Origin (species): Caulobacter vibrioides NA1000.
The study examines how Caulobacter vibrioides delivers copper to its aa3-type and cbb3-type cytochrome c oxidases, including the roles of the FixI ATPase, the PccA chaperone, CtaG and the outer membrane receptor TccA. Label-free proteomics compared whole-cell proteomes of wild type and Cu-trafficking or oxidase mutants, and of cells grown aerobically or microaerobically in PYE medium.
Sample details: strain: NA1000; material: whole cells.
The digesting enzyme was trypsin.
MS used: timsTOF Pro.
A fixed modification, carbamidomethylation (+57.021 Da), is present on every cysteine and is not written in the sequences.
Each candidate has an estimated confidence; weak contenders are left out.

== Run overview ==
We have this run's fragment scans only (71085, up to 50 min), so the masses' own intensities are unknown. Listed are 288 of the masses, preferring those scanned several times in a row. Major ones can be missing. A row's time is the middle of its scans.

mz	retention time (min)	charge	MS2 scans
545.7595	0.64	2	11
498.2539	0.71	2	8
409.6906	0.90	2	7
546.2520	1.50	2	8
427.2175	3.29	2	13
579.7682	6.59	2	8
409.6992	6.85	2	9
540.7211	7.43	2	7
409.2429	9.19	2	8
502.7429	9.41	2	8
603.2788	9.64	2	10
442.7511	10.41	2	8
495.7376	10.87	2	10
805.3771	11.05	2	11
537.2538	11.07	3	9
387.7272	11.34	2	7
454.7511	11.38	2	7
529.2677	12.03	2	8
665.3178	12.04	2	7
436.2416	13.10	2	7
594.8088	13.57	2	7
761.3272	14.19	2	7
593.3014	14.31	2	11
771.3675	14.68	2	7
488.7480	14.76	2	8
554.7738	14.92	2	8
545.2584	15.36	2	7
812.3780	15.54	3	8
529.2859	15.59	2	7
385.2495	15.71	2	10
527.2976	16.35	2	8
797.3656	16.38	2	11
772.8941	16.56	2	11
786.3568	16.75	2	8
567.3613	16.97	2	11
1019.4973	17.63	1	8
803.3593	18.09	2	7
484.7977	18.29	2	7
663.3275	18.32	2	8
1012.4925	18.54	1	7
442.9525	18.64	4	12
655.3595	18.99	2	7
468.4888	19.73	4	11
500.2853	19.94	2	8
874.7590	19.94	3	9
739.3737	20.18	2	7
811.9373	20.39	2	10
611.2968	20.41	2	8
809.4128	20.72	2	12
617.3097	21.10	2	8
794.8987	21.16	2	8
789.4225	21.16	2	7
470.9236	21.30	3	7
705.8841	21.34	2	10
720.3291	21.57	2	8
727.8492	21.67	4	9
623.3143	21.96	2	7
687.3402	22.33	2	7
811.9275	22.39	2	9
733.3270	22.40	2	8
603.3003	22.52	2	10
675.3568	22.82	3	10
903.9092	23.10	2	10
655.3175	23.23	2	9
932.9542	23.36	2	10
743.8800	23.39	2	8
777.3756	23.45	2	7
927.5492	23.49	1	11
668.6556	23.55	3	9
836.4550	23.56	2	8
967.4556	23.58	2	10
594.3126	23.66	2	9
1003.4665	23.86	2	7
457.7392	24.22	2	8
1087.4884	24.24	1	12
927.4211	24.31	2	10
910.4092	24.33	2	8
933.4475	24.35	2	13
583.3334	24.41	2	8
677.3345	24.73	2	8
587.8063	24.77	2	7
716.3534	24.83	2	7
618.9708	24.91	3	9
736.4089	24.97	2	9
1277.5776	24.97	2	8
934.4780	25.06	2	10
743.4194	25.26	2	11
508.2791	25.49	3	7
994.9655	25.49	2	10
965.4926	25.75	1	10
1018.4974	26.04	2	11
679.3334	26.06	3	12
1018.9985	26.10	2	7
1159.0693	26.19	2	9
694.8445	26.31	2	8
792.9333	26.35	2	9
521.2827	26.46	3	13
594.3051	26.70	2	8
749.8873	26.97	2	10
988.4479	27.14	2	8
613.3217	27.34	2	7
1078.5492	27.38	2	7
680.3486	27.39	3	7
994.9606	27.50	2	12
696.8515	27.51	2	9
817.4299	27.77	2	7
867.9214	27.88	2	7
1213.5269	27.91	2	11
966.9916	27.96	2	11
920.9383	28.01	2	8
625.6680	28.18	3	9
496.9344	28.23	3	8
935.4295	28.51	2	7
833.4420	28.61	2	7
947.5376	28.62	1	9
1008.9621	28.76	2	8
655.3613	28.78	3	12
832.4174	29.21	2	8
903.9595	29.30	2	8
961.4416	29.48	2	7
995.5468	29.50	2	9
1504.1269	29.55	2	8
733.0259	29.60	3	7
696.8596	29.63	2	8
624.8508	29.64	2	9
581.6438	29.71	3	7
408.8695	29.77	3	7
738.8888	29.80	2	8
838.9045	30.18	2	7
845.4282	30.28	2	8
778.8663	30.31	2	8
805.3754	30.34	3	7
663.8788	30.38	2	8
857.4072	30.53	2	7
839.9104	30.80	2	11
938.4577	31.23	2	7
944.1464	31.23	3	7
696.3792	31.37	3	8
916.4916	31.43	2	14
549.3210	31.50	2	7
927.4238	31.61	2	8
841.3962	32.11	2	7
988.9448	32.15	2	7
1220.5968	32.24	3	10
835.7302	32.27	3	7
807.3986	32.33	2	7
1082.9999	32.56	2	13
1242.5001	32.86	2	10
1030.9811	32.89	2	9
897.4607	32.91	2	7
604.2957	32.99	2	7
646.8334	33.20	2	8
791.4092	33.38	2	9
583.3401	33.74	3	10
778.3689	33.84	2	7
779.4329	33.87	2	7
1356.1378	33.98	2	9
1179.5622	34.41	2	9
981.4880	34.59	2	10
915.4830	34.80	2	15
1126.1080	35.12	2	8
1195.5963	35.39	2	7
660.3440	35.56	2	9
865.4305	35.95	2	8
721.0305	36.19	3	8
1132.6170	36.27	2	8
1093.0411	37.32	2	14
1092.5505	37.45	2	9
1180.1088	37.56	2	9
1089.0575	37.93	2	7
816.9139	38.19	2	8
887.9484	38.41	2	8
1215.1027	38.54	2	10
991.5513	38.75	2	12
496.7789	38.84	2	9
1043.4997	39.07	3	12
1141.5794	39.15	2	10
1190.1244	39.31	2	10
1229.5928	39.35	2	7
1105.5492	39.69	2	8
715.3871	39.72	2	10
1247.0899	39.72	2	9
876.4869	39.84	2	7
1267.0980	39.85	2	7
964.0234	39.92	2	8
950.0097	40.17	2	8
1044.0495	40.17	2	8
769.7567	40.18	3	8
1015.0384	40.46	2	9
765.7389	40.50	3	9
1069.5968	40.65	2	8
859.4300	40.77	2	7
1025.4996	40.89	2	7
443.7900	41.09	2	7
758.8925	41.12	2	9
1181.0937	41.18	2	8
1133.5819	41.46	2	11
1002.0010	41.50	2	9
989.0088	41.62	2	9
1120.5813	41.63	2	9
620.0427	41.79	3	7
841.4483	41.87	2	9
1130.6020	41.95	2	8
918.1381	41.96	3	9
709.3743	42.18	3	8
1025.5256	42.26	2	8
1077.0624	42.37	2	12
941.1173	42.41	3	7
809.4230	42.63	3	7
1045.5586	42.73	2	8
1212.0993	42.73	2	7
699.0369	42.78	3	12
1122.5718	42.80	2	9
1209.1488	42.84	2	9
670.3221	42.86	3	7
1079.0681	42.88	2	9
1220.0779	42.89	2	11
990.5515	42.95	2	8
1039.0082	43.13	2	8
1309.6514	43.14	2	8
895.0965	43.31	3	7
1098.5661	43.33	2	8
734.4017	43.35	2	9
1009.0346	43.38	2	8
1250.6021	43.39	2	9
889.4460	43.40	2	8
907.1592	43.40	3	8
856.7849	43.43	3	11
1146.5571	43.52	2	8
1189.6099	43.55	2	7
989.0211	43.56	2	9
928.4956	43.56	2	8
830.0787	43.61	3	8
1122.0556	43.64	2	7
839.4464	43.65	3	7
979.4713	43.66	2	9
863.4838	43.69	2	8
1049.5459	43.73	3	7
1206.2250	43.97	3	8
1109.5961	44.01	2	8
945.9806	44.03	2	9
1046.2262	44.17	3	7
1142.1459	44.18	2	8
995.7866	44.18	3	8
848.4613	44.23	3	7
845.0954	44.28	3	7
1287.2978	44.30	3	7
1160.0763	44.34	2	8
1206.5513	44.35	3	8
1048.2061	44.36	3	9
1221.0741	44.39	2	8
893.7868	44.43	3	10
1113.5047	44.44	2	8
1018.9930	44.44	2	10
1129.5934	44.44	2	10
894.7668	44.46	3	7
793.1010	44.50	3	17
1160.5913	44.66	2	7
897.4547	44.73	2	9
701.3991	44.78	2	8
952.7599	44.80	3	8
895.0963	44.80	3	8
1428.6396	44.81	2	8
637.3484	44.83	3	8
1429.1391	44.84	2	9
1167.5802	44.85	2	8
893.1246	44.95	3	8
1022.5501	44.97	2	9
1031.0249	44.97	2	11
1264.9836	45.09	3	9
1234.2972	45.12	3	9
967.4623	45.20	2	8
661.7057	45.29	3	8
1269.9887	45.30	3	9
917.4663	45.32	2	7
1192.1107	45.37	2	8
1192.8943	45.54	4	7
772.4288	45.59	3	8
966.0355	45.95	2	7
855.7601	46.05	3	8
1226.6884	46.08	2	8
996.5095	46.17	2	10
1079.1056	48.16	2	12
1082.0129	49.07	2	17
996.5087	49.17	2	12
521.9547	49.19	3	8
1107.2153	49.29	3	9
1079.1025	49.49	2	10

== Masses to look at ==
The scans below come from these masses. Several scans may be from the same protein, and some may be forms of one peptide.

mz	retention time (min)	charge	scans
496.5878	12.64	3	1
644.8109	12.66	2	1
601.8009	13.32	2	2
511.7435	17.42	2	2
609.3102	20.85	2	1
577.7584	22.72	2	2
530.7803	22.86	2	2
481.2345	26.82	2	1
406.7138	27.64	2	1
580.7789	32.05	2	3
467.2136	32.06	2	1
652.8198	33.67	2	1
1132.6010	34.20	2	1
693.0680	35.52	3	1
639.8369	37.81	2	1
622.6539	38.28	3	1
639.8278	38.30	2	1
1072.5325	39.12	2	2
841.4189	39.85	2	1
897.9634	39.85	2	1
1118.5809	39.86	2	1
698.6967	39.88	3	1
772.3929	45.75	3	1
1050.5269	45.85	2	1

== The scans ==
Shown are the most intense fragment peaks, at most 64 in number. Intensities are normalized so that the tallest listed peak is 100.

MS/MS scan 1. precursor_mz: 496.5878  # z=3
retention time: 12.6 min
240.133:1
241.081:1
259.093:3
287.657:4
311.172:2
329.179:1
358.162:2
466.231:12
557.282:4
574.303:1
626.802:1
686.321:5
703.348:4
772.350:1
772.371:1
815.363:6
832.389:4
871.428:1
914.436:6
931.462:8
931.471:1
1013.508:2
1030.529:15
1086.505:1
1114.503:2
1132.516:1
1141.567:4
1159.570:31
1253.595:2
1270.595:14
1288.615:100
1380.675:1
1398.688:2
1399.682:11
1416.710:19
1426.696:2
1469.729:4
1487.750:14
Best candidate: AKEEVVEENRER (confident)
Source protein: Valine--tRNA ligase (valS, Q9A8N3)
Labelled peaks:
574.303 y4
287.657 y4++
703.348 y5
832.389 y6
931.462 y7
466.231 y7++
1030.529 y8
1159.570 y9
1288.615 y10
1416.710 y11
329.179 b3
914.436 b8
686.321 y5-NH3
815.363 y6-NH3
1013.508 y8-NH3
1141.567 y9-H2O
1270.595 y10-H2O
1398.688 y11-H2O
1399.682 y11-NH3
311.172 b3-H2O
1487.750 precursor
241.081 int EE-H2O
259.093 int EE
358.162 int EEV

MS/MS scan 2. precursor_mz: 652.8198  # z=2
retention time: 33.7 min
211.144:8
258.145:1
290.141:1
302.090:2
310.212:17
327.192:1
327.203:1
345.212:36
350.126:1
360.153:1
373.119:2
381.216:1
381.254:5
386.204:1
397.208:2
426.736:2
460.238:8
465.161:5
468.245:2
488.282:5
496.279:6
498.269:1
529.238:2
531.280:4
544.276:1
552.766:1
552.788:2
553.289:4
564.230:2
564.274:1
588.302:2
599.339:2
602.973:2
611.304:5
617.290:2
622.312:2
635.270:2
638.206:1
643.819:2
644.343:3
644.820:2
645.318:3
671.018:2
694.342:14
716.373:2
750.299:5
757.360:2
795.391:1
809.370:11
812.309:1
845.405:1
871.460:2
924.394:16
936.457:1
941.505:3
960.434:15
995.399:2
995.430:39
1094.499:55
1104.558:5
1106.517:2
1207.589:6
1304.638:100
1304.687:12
Best candidate: PIVADDYADPTK (confident)
Source protein: Valine--tRNA ligase (valS, Q9A8N3)
Labelled peaks:
345.212 y3
460.238 y4
531.280 y5
694.342 y6
809.370 y7
924.394 y8
995.430 y9
1094.499 y10
1207.589 y11
211.144 b2
310.212 b3
381.254 b4
496.279 b5
611.304 b6
845.405 b8
960.434 b9
327.203 y3-H2O
643.819 precursor-H2O++
1304.638 precursor
465.161 int ADDY

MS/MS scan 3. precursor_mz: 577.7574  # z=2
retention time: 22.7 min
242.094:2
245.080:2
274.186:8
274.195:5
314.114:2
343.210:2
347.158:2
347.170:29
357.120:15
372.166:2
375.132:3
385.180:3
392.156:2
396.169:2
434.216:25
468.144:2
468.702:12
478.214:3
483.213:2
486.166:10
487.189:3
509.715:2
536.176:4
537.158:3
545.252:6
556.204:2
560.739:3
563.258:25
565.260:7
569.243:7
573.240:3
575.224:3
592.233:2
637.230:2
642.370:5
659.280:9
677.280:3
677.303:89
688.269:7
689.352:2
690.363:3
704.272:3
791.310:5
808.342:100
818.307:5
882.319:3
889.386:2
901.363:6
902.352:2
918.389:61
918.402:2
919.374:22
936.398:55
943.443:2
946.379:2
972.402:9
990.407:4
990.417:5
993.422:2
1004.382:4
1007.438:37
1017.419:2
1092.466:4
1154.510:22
Best candidate: FAQMNECVR (confident)
Source protein: Valine--tRNA ligase (valS, Q9A8N3)
Labelled peaks:
274.186 y2
434.216 y3
563.258 y4
677.303 y5
808.342 y6
936.398 y7
468.702 y7++
1007.438 y8
347.170 b3
478.214 b4
545.252 y4-H2O
791.310 y6-NH3
918.389 y7-H2O
919.374 y7-NH3
990.417 y8-NH3
575.224 b5-NH3
704.272 b6-NH3
569.243 precursor-NH3++
1154.510 precursor
357.120 int MNE-H2O
375.132 int MNE

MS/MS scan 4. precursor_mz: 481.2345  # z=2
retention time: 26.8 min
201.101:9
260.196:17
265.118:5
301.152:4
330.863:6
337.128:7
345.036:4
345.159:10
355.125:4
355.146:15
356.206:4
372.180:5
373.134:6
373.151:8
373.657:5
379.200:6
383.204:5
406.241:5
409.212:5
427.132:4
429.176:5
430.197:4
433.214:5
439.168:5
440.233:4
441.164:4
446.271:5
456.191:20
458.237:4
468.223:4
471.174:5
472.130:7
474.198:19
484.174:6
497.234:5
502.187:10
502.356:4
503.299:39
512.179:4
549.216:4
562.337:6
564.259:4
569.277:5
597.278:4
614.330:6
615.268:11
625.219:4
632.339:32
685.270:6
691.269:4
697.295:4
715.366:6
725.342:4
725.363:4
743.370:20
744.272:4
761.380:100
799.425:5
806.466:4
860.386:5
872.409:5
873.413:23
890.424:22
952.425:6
Best candidate: AEEEGWLK (confident)
Source protein: Valine--tRNA ligase (valS, Q9A8N3)
Labelled peaks:
260.196 y2
446.271 y3
503.299 y4
632.339 y5
761.380 y6
890.424 y7
614.330 y5-H2O
743.370 y6-H2O
872.409 y7-H2O
441.164 b4-H2O
373.151 int EGW

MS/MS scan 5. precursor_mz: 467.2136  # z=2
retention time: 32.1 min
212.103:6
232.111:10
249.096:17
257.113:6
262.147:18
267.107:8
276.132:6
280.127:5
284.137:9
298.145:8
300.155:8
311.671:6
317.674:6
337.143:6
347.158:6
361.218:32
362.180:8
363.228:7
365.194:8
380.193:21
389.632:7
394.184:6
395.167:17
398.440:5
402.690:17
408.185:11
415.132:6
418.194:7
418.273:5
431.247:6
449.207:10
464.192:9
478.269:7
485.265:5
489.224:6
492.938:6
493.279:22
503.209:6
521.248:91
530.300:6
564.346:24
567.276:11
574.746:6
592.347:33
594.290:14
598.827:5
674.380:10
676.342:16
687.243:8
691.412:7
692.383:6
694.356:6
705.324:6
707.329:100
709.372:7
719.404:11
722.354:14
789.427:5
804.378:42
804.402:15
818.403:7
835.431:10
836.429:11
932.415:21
Best candidate: EPWCVSR (confident)
Source protein: Valine--tRNA ligase (valS, Q9A8N3)
Labelled peaks:
262.147 y2
361.218 y3
521.248 y4
707.329 y5
804.378 y6
402.690 y6++
394.184 y6-NH3++
395.167 b3-H2O

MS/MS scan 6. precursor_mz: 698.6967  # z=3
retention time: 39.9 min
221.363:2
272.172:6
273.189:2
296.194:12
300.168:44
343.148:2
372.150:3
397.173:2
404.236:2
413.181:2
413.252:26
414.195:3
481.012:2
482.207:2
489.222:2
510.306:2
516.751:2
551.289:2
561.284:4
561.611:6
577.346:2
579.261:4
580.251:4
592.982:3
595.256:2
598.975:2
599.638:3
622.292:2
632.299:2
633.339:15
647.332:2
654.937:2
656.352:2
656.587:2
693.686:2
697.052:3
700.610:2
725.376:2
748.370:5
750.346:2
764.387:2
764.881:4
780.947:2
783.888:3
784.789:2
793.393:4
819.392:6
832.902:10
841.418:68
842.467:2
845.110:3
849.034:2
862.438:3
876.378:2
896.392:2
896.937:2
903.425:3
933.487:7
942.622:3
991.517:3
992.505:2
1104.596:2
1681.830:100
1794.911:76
Best candidate: LWLPGTDHAGIATQMVVER (confident)
Source protein: Valine--tRNA ligase (valS, Q9A8N3)
Labelled peaks:
633.339 y5
862.438 y7
933.487 y8
656.352 y12++
764.387 y14++
1681.830 y16
841.418 y16++
561.284 y16+++
1794.911 y17
598.975 y17+++
300.168 b2
413.252 b3
510.306 b4
991.517 b9
647.332 y12-H2O++
783.888 y15-H2O++
832.902 y16-NH3++
272.172 a2

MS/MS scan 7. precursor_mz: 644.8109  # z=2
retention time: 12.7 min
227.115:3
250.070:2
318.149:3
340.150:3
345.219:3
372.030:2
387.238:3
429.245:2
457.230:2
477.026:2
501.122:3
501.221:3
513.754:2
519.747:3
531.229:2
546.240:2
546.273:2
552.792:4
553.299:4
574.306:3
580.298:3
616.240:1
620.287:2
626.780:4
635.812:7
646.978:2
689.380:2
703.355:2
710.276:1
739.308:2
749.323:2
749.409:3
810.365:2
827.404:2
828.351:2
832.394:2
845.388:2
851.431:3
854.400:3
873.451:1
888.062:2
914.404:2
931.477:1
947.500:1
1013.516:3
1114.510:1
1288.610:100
Against scan 1, this peptide measures about 199.13 Da lighter. The peaks in common include scan 1's y4, y5, y6 and y7.
Best candidate: EEVVEENRER (probable)
Source protein: Valine--tRNA ligase (valS, Q9A8N3)
Labelled peaks:
574.306 y4
703.355 y5
832.394 y6
931.477 y7
580.298 y9++
457.230 b4
1114.510 b9
1013.516 y8-NH3
340.150 b3-H2O
635.812 precursor-H2O++

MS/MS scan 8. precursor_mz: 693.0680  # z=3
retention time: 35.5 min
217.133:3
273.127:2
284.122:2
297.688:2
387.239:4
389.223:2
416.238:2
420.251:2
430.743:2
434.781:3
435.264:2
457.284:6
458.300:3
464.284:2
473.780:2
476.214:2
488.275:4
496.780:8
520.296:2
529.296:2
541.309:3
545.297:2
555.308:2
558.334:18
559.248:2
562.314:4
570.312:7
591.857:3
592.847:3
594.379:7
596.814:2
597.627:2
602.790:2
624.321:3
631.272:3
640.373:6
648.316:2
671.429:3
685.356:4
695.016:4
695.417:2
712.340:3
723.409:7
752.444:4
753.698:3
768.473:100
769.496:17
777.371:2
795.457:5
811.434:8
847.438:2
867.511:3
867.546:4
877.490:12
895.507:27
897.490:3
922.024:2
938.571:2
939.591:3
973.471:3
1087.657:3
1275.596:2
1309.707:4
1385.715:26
Best candidate: ARPVVAEATPFAVPITPGRK (confident)
Source protein: 3-methylmercaptopropionyl-CoA ligase (CCNA_00970, A0A0H3C895)
Labelled peaks:
457.284 y4
558.334 y5
671.429 y6
768.473 y7
867.546 y8
938.571 y9
591.857 y11++
594.379 b6
297.688 b6++
723.409 b7
895.507 b9
496.780 b10++
570.312 b11++
1309.707 b13
541.309 y5-NH3
389.223 b8-NH3++
877.490 b9-H2O
488.275 b10-NH3++
695.417 a7

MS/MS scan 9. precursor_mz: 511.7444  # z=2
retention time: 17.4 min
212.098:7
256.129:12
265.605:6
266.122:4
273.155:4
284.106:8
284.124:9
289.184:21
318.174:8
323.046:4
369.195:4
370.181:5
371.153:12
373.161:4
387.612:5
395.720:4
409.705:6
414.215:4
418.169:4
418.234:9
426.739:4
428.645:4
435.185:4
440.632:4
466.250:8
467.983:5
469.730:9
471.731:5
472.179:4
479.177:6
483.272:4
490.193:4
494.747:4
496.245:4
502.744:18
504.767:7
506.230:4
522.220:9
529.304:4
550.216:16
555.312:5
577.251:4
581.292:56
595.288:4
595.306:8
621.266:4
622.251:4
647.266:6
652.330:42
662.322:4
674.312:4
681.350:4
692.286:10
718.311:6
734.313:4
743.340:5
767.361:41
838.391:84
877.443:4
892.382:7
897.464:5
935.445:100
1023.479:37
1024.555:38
Best candidate: SPADAYEAAK (confident)
Source protein: 3-methylmercaptopropionyl-CoA ligase (CCNA_00970, A0A0H3C895)
Labelled peaks:
289.184 y3
418.234 y4
581.292 y5
652.330 y6
767.361 y7
838.391 y8
935.445 y9
256.129 b3
371.153 b4
734.313 b7
502.744 precursor-H2O++
284.124 int PAD
435.185 int AYEA
479.177 int DAYE
647.266 int PADAYE

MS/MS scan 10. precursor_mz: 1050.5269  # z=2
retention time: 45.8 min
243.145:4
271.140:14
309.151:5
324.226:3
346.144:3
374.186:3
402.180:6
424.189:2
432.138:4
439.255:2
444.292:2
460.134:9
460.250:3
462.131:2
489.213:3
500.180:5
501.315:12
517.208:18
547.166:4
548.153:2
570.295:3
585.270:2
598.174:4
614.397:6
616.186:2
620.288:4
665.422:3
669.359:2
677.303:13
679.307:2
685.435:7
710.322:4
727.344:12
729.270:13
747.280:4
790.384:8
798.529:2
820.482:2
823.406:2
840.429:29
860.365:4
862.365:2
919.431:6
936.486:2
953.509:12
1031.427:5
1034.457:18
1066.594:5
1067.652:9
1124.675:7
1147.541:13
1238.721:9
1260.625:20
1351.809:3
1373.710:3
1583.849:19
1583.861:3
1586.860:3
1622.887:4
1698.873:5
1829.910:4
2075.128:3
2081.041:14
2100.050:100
Best candidate: GNVMDPLILIDELGCDAVR (confident)
Source protein: Valine--tRNA ligase (valS, Q9A8N3)
Labelled peaks:
460.250 y4
620.288 y5
677.303 y6
790.384 y7
919.431 y8
1034.457 y9
1147.541 y10
1260.625 y11
1373.710 y12
1583.849 y14
1698.873 y15
1829.910 y16
271.140 b3
402.180 b4
517.208 b5
727.344 b7
840.429 b8
953.509 b9
1066.594 b10
500.180 b5-NH3
710.322 b7-NH3
823.406 b8-NH3
936.486 b9-NH3
243.145 a3
374.186 a4
489.213 a5
2100.050 precursor
324.226 int PLI
346.144 int VMD
439.255 int DPLI
665.422 int PLILID

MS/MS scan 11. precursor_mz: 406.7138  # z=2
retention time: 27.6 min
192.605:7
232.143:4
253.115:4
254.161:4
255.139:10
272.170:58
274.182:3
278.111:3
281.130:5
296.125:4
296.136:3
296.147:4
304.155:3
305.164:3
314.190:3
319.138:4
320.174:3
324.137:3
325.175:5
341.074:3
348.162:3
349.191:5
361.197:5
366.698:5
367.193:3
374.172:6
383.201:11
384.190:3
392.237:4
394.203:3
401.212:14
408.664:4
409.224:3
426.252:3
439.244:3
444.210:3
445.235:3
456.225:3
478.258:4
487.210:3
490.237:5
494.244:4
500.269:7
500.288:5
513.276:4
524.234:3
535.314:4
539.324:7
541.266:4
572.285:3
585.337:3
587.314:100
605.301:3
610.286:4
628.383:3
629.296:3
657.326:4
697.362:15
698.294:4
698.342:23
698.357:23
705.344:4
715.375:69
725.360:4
Best candidate: PQSVEPR (probable)
Source protein: Valine--tRNA ligase (valS, Q9A8N3)
Labelled peaks:
272.170 y2
401.212 y3
500.288 y4
587.314 y5
715.375 y6
541.266 b5
254.161 y2-H2O
383.201 y3-H2O
384.190 y3-NH3
697.362 y6-H2O
698.342 y6-NH3
349.191 y6-H2O++
296.125 b3-NH3
394.203 b4-H2O
524.234 b5-NH3
444.210 int QSVE

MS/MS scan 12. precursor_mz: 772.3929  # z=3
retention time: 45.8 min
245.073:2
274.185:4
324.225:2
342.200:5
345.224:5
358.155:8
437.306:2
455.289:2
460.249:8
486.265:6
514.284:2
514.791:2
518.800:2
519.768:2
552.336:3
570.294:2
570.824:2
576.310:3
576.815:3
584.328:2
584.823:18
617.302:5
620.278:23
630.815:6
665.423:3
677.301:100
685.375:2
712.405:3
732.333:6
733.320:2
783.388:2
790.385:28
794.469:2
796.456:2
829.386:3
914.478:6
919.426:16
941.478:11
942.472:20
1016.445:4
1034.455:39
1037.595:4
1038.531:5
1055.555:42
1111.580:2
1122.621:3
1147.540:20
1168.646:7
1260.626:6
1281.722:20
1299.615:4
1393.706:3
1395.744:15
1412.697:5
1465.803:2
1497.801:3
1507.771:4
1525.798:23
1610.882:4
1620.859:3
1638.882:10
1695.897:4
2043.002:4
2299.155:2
Compared with scan 10, this peptide measures about 215.12 Da heavier. Shared peaks include scan 10's y4, y5, y6, y7, y8, y9, y10 and y11. Moved by the same mass: that scan's b3 to 486.265 (b5 here), b4 to 617.302 (b6 here), b5 to 732.333 (b7 here), b7 to 942.472 (b9 here), b8 to 1055.555 (b10 here).
Best candidate: SKGNVMDPLILIDELGCDAVR (confident)
Source protein: Valine--tRNA ligase (valS, Q9A8N3)
Labelled peaks:
274.185 y2
345.224 y3
460.249 y4
620.278 y5
677.301 y6
790.385 y7
919.426 y8
1034.455 y9
1147.540 y10
1260.626 y11
630.815 y11++
2043.002 y18
486.265 b5
617.302 b6
732.333 b7
829.386 b8
942.472 b9
1055.555 b10
1168.646 b11
584.823 b11++
1281.722 b12
1525.798 b14
1638.882 b15
1695.897 b16
1016.445 y9-H2O
358.155 b7-NH3++
1038.531 b10-NH3
519.768 b10-NH3++
576.310 b11-NH3++
1507.771 b14-H2O
1620.859 b15-H2O
914.478 a9
1497.801 a14
1610.882 a15
324.225 int PLI
342.200 int LID
455.289 int ILID
665.423 int PLILID
576.815 b11-NH3++ M+1

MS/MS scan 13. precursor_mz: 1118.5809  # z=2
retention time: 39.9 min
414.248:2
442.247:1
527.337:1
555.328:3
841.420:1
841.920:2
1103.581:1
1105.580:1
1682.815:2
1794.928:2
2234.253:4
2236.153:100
Compared with scan 6, this peptide measures about 142.08 Da heavier. Shared peaks include scan 6's y16++ and y17. Shifted by that mass: that scan's b2 to 442.247 (b4 here), b3 to 555.328 (b5 here).
Best candidate: AALWLPGTDHAGIATQMVVER (possible)
Source protein: Valine--tRNA ligase (valS, Q9A8N3), if the peptide is right
Labelled peaks:
1103.581 y10
841.420 y16++
1794.928 y17
442.247 b4
555.328 b5
414.248 a4
527.337 a5
2236.153 precursor
841.920 y16++ M+1

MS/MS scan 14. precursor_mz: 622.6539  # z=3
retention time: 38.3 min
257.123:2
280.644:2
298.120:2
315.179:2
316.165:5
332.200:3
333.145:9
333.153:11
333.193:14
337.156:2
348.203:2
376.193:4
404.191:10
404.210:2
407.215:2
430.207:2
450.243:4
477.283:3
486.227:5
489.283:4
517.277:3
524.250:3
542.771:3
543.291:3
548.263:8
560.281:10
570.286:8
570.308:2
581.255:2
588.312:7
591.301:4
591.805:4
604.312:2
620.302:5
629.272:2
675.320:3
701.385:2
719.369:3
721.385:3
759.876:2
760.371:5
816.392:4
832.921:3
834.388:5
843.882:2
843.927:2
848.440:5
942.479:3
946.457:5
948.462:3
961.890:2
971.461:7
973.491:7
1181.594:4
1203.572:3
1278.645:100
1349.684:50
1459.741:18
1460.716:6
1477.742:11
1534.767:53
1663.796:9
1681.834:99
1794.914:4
Best candidate: ALFGQAPPIHDVATDWK (confident)
Source protein: 3-methylmercaptopropionyl-CoA ligase (CCNA_00970, A0A0H3C895)
Labelled peaks:
333.193 y2
620.302 y5
719.369 y6
834.388 y7
971.461 y8
486.227 y8++
542.771 y9++
1181.594 y10
591.301 y10++
1278.645 y11
1349.684 y12
1477.742 y13
1534.767 y14
1681.834 y15
1794.914 y16
332.200 b3
517.277 b5
588.312 b6
315.179 y2-H2O
316.165 y2-NH3
430.207 y3-H2O
816.392 y7-H2O
1459.741 y13-H2O
1460.716 y13-NH3
1663.796 y15-H2O
570.308 b6-H2O
489.283 a5
257.123 int GQA
333.153 int FGQ
348.203 int PIH
404.191 int FGQA
560.281 int PPIHD
591.805 y10++ M+1

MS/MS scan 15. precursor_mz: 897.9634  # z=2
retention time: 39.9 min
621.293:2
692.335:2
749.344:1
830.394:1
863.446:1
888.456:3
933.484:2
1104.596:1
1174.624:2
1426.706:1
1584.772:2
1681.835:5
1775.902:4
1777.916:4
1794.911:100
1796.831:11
Best candidate: LPGTDHAGIATQMVVER (probable)
Source protein: Valine--tRNA ligase (valS, Q9A8N3)
Labelled peaks:
1174.624 y11
1426.706 y13
1584.772 y15
1681.835 y16
621.293 b6
692.335 b7
749.344 b8
933.484 b10
1794.911 precursor

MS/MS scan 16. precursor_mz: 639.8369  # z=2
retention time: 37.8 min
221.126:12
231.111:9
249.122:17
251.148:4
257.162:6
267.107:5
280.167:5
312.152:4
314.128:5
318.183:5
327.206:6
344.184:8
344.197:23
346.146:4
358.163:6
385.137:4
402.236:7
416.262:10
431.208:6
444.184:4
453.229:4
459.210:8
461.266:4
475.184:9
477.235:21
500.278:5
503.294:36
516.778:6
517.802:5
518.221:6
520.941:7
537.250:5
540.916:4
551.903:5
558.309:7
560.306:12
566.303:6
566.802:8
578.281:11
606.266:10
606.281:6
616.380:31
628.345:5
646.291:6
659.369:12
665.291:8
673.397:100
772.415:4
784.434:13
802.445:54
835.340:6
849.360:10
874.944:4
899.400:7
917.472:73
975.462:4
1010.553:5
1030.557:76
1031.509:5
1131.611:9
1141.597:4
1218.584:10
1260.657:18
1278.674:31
Best candidate: FTLDEGLSAAVR (confident)
Source protein: Valine--tRNA ligase (valS, Q9A8N3)
Labelled peaks:
416.262 y4
503.294 y5
616.380 y6
673.397 y7
802.445 y8
917.472 y9
1030.557 y10
1131.611 y11
566.303 y11++
249.122 b2
477.235 b4
606.281 b5
257.162 y2-NH3
784.434 y8-H2O
231.111 b2-H2O
344.197 b3-H2O
221.126 a2
578.281 a5
1278.674 precursor
358.163 int LDE
459.210 int TLDE
566.802 y11++ M+1

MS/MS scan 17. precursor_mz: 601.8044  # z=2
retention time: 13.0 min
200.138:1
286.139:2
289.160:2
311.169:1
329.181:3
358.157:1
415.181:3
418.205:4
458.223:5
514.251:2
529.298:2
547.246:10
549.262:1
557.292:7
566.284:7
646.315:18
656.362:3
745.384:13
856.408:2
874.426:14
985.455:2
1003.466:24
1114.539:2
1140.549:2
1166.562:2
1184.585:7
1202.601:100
Compared with scan 1, this peptide measures about 285.15 Da lighter. Shared peaks include that scan's b3. Moved by the same mass: scan 1's y4 to 289.160 (y2 here), y5 to 418.205 (y3 here), y6 to 547.246 (y4 here), y7 to 646.315 (y5 here), y8 to 745.384 (y6 here).
Best candidate: AKEEVVEENR (confident)
Source protein: Valine--tRNA ligase (valS, Q9A8N3)
Labelled peaks:
289.160 y2
418.205 y3
547.246 y4
646.315 y5
745.384 y6
874.426 y7
1003.466 y8
566.284 y9++
200.138 b2
329.181 b3
458.223 b4
557.292 b5
656.362 b6
856.408 y7-H2O
985.455 y8-H2O
1114.539 y9-NH3
311.169 b3-H2O
529.298 a5
1202.601 precursor
358.157 int EEV

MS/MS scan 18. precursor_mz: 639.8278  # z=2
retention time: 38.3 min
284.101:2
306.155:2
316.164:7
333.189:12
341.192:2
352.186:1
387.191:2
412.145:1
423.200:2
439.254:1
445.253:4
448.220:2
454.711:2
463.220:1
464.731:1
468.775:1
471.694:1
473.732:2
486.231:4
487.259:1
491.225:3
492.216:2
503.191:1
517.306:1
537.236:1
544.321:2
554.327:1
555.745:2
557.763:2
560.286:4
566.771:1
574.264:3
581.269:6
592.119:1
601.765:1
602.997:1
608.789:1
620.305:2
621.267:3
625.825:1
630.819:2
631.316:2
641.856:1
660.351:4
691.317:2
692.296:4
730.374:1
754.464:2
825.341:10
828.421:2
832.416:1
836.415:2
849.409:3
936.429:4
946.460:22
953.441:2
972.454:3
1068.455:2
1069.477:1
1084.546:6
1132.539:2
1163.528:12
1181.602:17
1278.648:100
Relative to scan 14, this peptide measures about 587.30 Da lighter. Recurring here: that scan's y2, y5, y8++ and y10.
Best candidate: PPIHDVATDWK (confident)
Source protein: 3-methylmercaptopropionyl-CoA ligase (CCNA_00970, A0A0H3C895)
Labelled peaks:
333.189 y2
448.220 y3
620.305 y5
486.231 y8++
1084.546 y9
1181.602 y10
445.253 b4
560.286 b5
730.374 b7
946.460 b9
473.732 b9++
1132.539 b10
566.771 b10++
316.164 y2-NH3
953.441 y8-H2O
464.731 b9-H2O++
557.763 b10-H2O++
630.819 precursor-H2O++
631.316 precursor-NH3++
1278.648 precursor
423.200 int HDVA

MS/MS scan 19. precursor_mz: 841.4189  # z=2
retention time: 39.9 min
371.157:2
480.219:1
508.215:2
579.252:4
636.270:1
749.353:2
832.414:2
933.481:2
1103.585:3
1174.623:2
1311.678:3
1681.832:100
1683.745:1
Against scan 15, this peptide measures about 113.09 Da lighter. The peaks in common include that scan's y11. Shifted by that mass: that scan's b6 to 508.215 (b5 here), b7 to 579.252 (b6 here), b8 to 636.270 (b7 here).
Best candidate: PGTDHAGIATQMVVER (probable)
Source protein: Valine--tRNA ligase (valS, Q9A8N3)
Labelled peaks:
933.481 y8
1103.585 y10
1174.623 y11
1311.678 y12
371.157 b4
508.215 b5
579.252 b6
636.270 b7
749.353 b8
480.219 a5
832.414 precursor-H2O++
1681.832 precursor

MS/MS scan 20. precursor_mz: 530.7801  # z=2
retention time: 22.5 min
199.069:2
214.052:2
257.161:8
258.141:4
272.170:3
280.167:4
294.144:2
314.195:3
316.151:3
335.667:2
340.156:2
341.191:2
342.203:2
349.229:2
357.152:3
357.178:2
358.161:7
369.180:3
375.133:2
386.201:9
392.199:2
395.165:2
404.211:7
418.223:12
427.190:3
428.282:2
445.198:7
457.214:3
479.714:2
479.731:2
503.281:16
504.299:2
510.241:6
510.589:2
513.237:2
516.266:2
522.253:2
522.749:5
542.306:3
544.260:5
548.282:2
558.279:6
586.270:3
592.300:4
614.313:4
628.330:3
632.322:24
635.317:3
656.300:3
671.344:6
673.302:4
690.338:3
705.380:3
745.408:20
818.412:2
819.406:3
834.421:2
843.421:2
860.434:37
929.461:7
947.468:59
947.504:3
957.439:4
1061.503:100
Best candidate: ISDLEVEQK (confident)
Source protein: Valine--tRNA ligase (valS, Q9A8N3)
Labelled peaks:
404.211 y3
503.281 y4
632.322 y5
745.408 y6
860.434 y7
947.468 y8
316.151 b3
558.279 b5
257.161 y2-H2O
258.141 y2-NH3
386.201 y3-H2O
614.313 y5-H2O
843.421 y7-NH3
929.461 y8-H2O
342.203 int LEV
357.178 int VEQ
358.161 int DLE

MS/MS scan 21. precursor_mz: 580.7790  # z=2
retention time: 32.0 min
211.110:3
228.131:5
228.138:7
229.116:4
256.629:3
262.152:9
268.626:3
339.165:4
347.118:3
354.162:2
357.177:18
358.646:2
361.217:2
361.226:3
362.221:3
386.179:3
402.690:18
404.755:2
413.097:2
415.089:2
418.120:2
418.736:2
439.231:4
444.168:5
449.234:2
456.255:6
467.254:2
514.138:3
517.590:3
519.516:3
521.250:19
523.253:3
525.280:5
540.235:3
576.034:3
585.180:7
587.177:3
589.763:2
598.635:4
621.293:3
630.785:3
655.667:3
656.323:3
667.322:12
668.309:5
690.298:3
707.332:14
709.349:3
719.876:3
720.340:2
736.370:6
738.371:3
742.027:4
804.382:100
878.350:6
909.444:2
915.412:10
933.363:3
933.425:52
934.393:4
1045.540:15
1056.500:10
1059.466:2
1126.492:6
Against scan 5, this peptide measures about 227.13 Da heavier. Shared peaks include that scan's y2, y3, y4, y5, y6 and y6++.
Best candidate: NIEPWCVSR (confident)
Source protein: Valine--tRNA ligase (valS, Q9A8N3)
Labelled peaks:
262.152 y2
361.217 y3
521.250 y4
707.332 y5
354.162 y5++
804.382 y6
402.690 y6++
933.425 y7
228.138 b2
357.177 b3
690.298 y5-NH3
915.412 y7-H2O
211.110 b2-NH3
339.165 b3-H2O
347.118 int WC
444.168 int PWC

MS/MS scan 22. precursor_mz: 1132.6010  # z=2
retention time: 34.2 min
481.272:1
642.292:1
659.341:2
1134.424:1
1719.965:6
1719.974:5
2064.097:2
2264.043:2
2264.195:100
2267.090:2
Best candidate: AEMNVPPSAKPGLTIVGAGPETK (possible)
Source protein: Valine--tRNA ligase (valS, Q9A8N3), if the peptide is right
Labelled peaks:
659.341 y7
1719.965 y18
2064.097 y21
642.292 b6
2264.195 precursor

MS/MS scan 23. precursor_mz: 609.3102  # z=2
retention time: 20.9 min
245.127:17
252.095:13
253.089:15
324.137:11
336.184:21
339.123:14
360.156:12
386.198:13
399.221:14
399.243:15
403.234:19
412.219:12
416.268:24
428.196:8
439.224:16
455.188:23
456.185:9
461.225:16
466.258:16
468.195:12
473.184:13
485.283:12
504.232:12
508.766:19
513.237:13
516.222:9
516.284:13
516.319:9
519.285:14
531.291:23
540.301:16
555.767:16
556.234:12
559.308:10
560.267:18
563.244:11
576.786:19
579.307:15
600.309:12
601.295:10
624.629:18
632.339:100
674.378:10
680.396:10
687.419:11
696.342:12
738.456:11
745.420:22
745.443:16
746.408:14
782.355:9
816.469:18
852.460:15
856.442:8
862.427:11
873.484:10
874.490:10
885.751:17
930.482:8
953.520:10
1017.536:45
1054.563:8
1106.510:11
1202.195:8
Best candidate: AESGGAITN[Deamidated]QLR (probable); or AESGGAITNQ[Deamidated]LR (unlikely)
Source protein: Valine--tRNA ligase (valS, Q9A8N3)
Labelled peaks (first sequence):
416.268 y3
531.291 y4
632.339 y5
745.420 y6
816.469 y7
873.484 y8
1017.536 y10
856.442 y8-NH3
455.188 b6-H2O
600.309 precursor-H2O++
874.490 y8 M+1

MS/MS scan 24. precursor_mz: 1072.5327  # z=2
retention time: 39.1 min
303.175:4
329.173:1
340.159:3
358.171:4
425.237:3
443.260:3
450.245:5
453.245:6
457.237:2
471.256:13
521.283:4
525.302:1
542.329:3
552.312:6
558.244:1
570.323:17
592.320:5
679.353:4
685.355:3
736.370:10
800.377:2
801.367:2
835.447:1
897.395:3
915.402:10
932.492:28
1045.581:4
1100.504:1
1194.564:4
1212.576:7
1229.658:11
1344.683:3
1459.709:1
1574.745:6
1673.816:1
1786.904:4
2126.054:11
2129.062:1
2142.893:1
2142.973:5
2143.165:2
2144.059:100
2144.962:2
Best candidate: GGTAALVDDDPSLPVGSAAFAGR (confident)
Source protein: 3-methylmercaptopropionyl-CoA ligase (CCNA_00970, A0A0H3C895)
Labelled peaks:
303.175 y3
450.245 y4
521.283 y5
592.320 y6
679.353 y7
736.370 y8
835.447 y9
932.492 y10
1045.581 y11
1229.658 y13
1344.683 y14
1459.709 y15
1574.745 y16
1673.816 y17
1786.904 y18
358.171 b5
471.256 b6
570.323 b7
685.355 b8
800.377 b9
915.402 b10
1212.576 b13
340.159 b5-H2O
453.245 b6-H2O
552.312 b7-H2O
897.395 b10-H2O
1194.564 b13-H2O
443.260 a6
542.329 a7
2144.059 precursor

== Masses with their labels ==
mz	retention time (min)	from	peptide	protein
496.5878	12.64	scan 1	AKEEVVEENRER	valS
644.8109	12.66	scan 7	EEVVEENRER	valS
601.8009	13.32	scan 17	AKEEVVEENR	valS
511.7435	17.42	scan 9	SPADAYEAAK	3-methylmercaptopropionyl-CoA ligase (A0A0H3C895)
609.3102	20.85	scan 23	AESGGAITN[Deamidated]QLR (site uncertain)	valS
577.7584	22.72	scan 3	FAQMNECVR	valS
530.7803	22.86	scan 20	ISDLEVEQK	valS
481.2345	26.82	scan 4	AEEEGWLK	valS
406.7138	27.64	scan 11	PQSVEPR	valS
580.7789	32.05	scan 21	NIEPWCVSR	valS
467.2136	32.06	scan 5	EPWCVSR	valS
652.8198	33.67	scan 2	PIVADDYADPTK	valS
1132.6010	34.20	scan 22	AEMNVPPSAKPGLTIVGAGPETK (uncertain)	valS, if the peptide is right
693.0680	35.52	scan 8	ARPVVAEATPFAVPITPGRK	3-methylmercaptopropionyl-CoA ligase (A0A0H3C895)
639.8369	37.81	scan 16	FTLDEGLSAAVR	valS
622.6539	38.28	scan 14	ALFGQAPPIHDVATDWK	3-methylmercaptopropionyl-CoA ligase (A0A0H3C895)
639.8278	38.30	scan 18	PPIHDVATDWK	3-methylmercaptopropionyl-CoA ligase (A0A0H3C895)
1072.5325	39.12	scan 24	GGTAALVDDDPSLPVGSAAFAGR	3-methylmercaptopropionyl-CoA ligase (A0A0H3C895)
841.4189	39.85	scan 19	PGTDHAGIATQMVVER	valS
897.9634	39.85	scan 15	LPGTDHAGIATQMVVER	valS
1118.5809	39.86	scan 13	AALWLPGTDHAGIATQMVVER (uncertain)	valS, if the peptide is right
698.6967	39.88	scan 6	LWLPGTDHAGIATQMVVER	valS
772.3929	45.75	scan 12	SKGNVMDPLILIDELGCDAVR	valS
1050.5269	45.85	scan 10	GNVMDPLILIDELGCDAVR	valS

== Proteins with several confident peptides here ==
- Scans 1, 2, 3, 4, 5, 6, 7, 10, 11, 12, 15, 16, 17, 19, 20, 21 and 23: 17 peptides of Valine--tRNA ligase (valS, Q9A8N3). These scans cover residues 8-14, 75-93, 120-131, 144-155, 184-192, 275-286, 346-353, 417-425, 552-572, 608-616 and 873-884 of its 906 residues. Scans 13 and 22 may belong here too.
- Scans 8, 9, 14, 18 and 24: 5 peptides of 3-methylmercaptopropionyl-CoA ligase (CCNA_00970, A0A0H3C895). These scans cover residues 717-736, 846-862, 876-898 and 919-928 of its 1006 residues.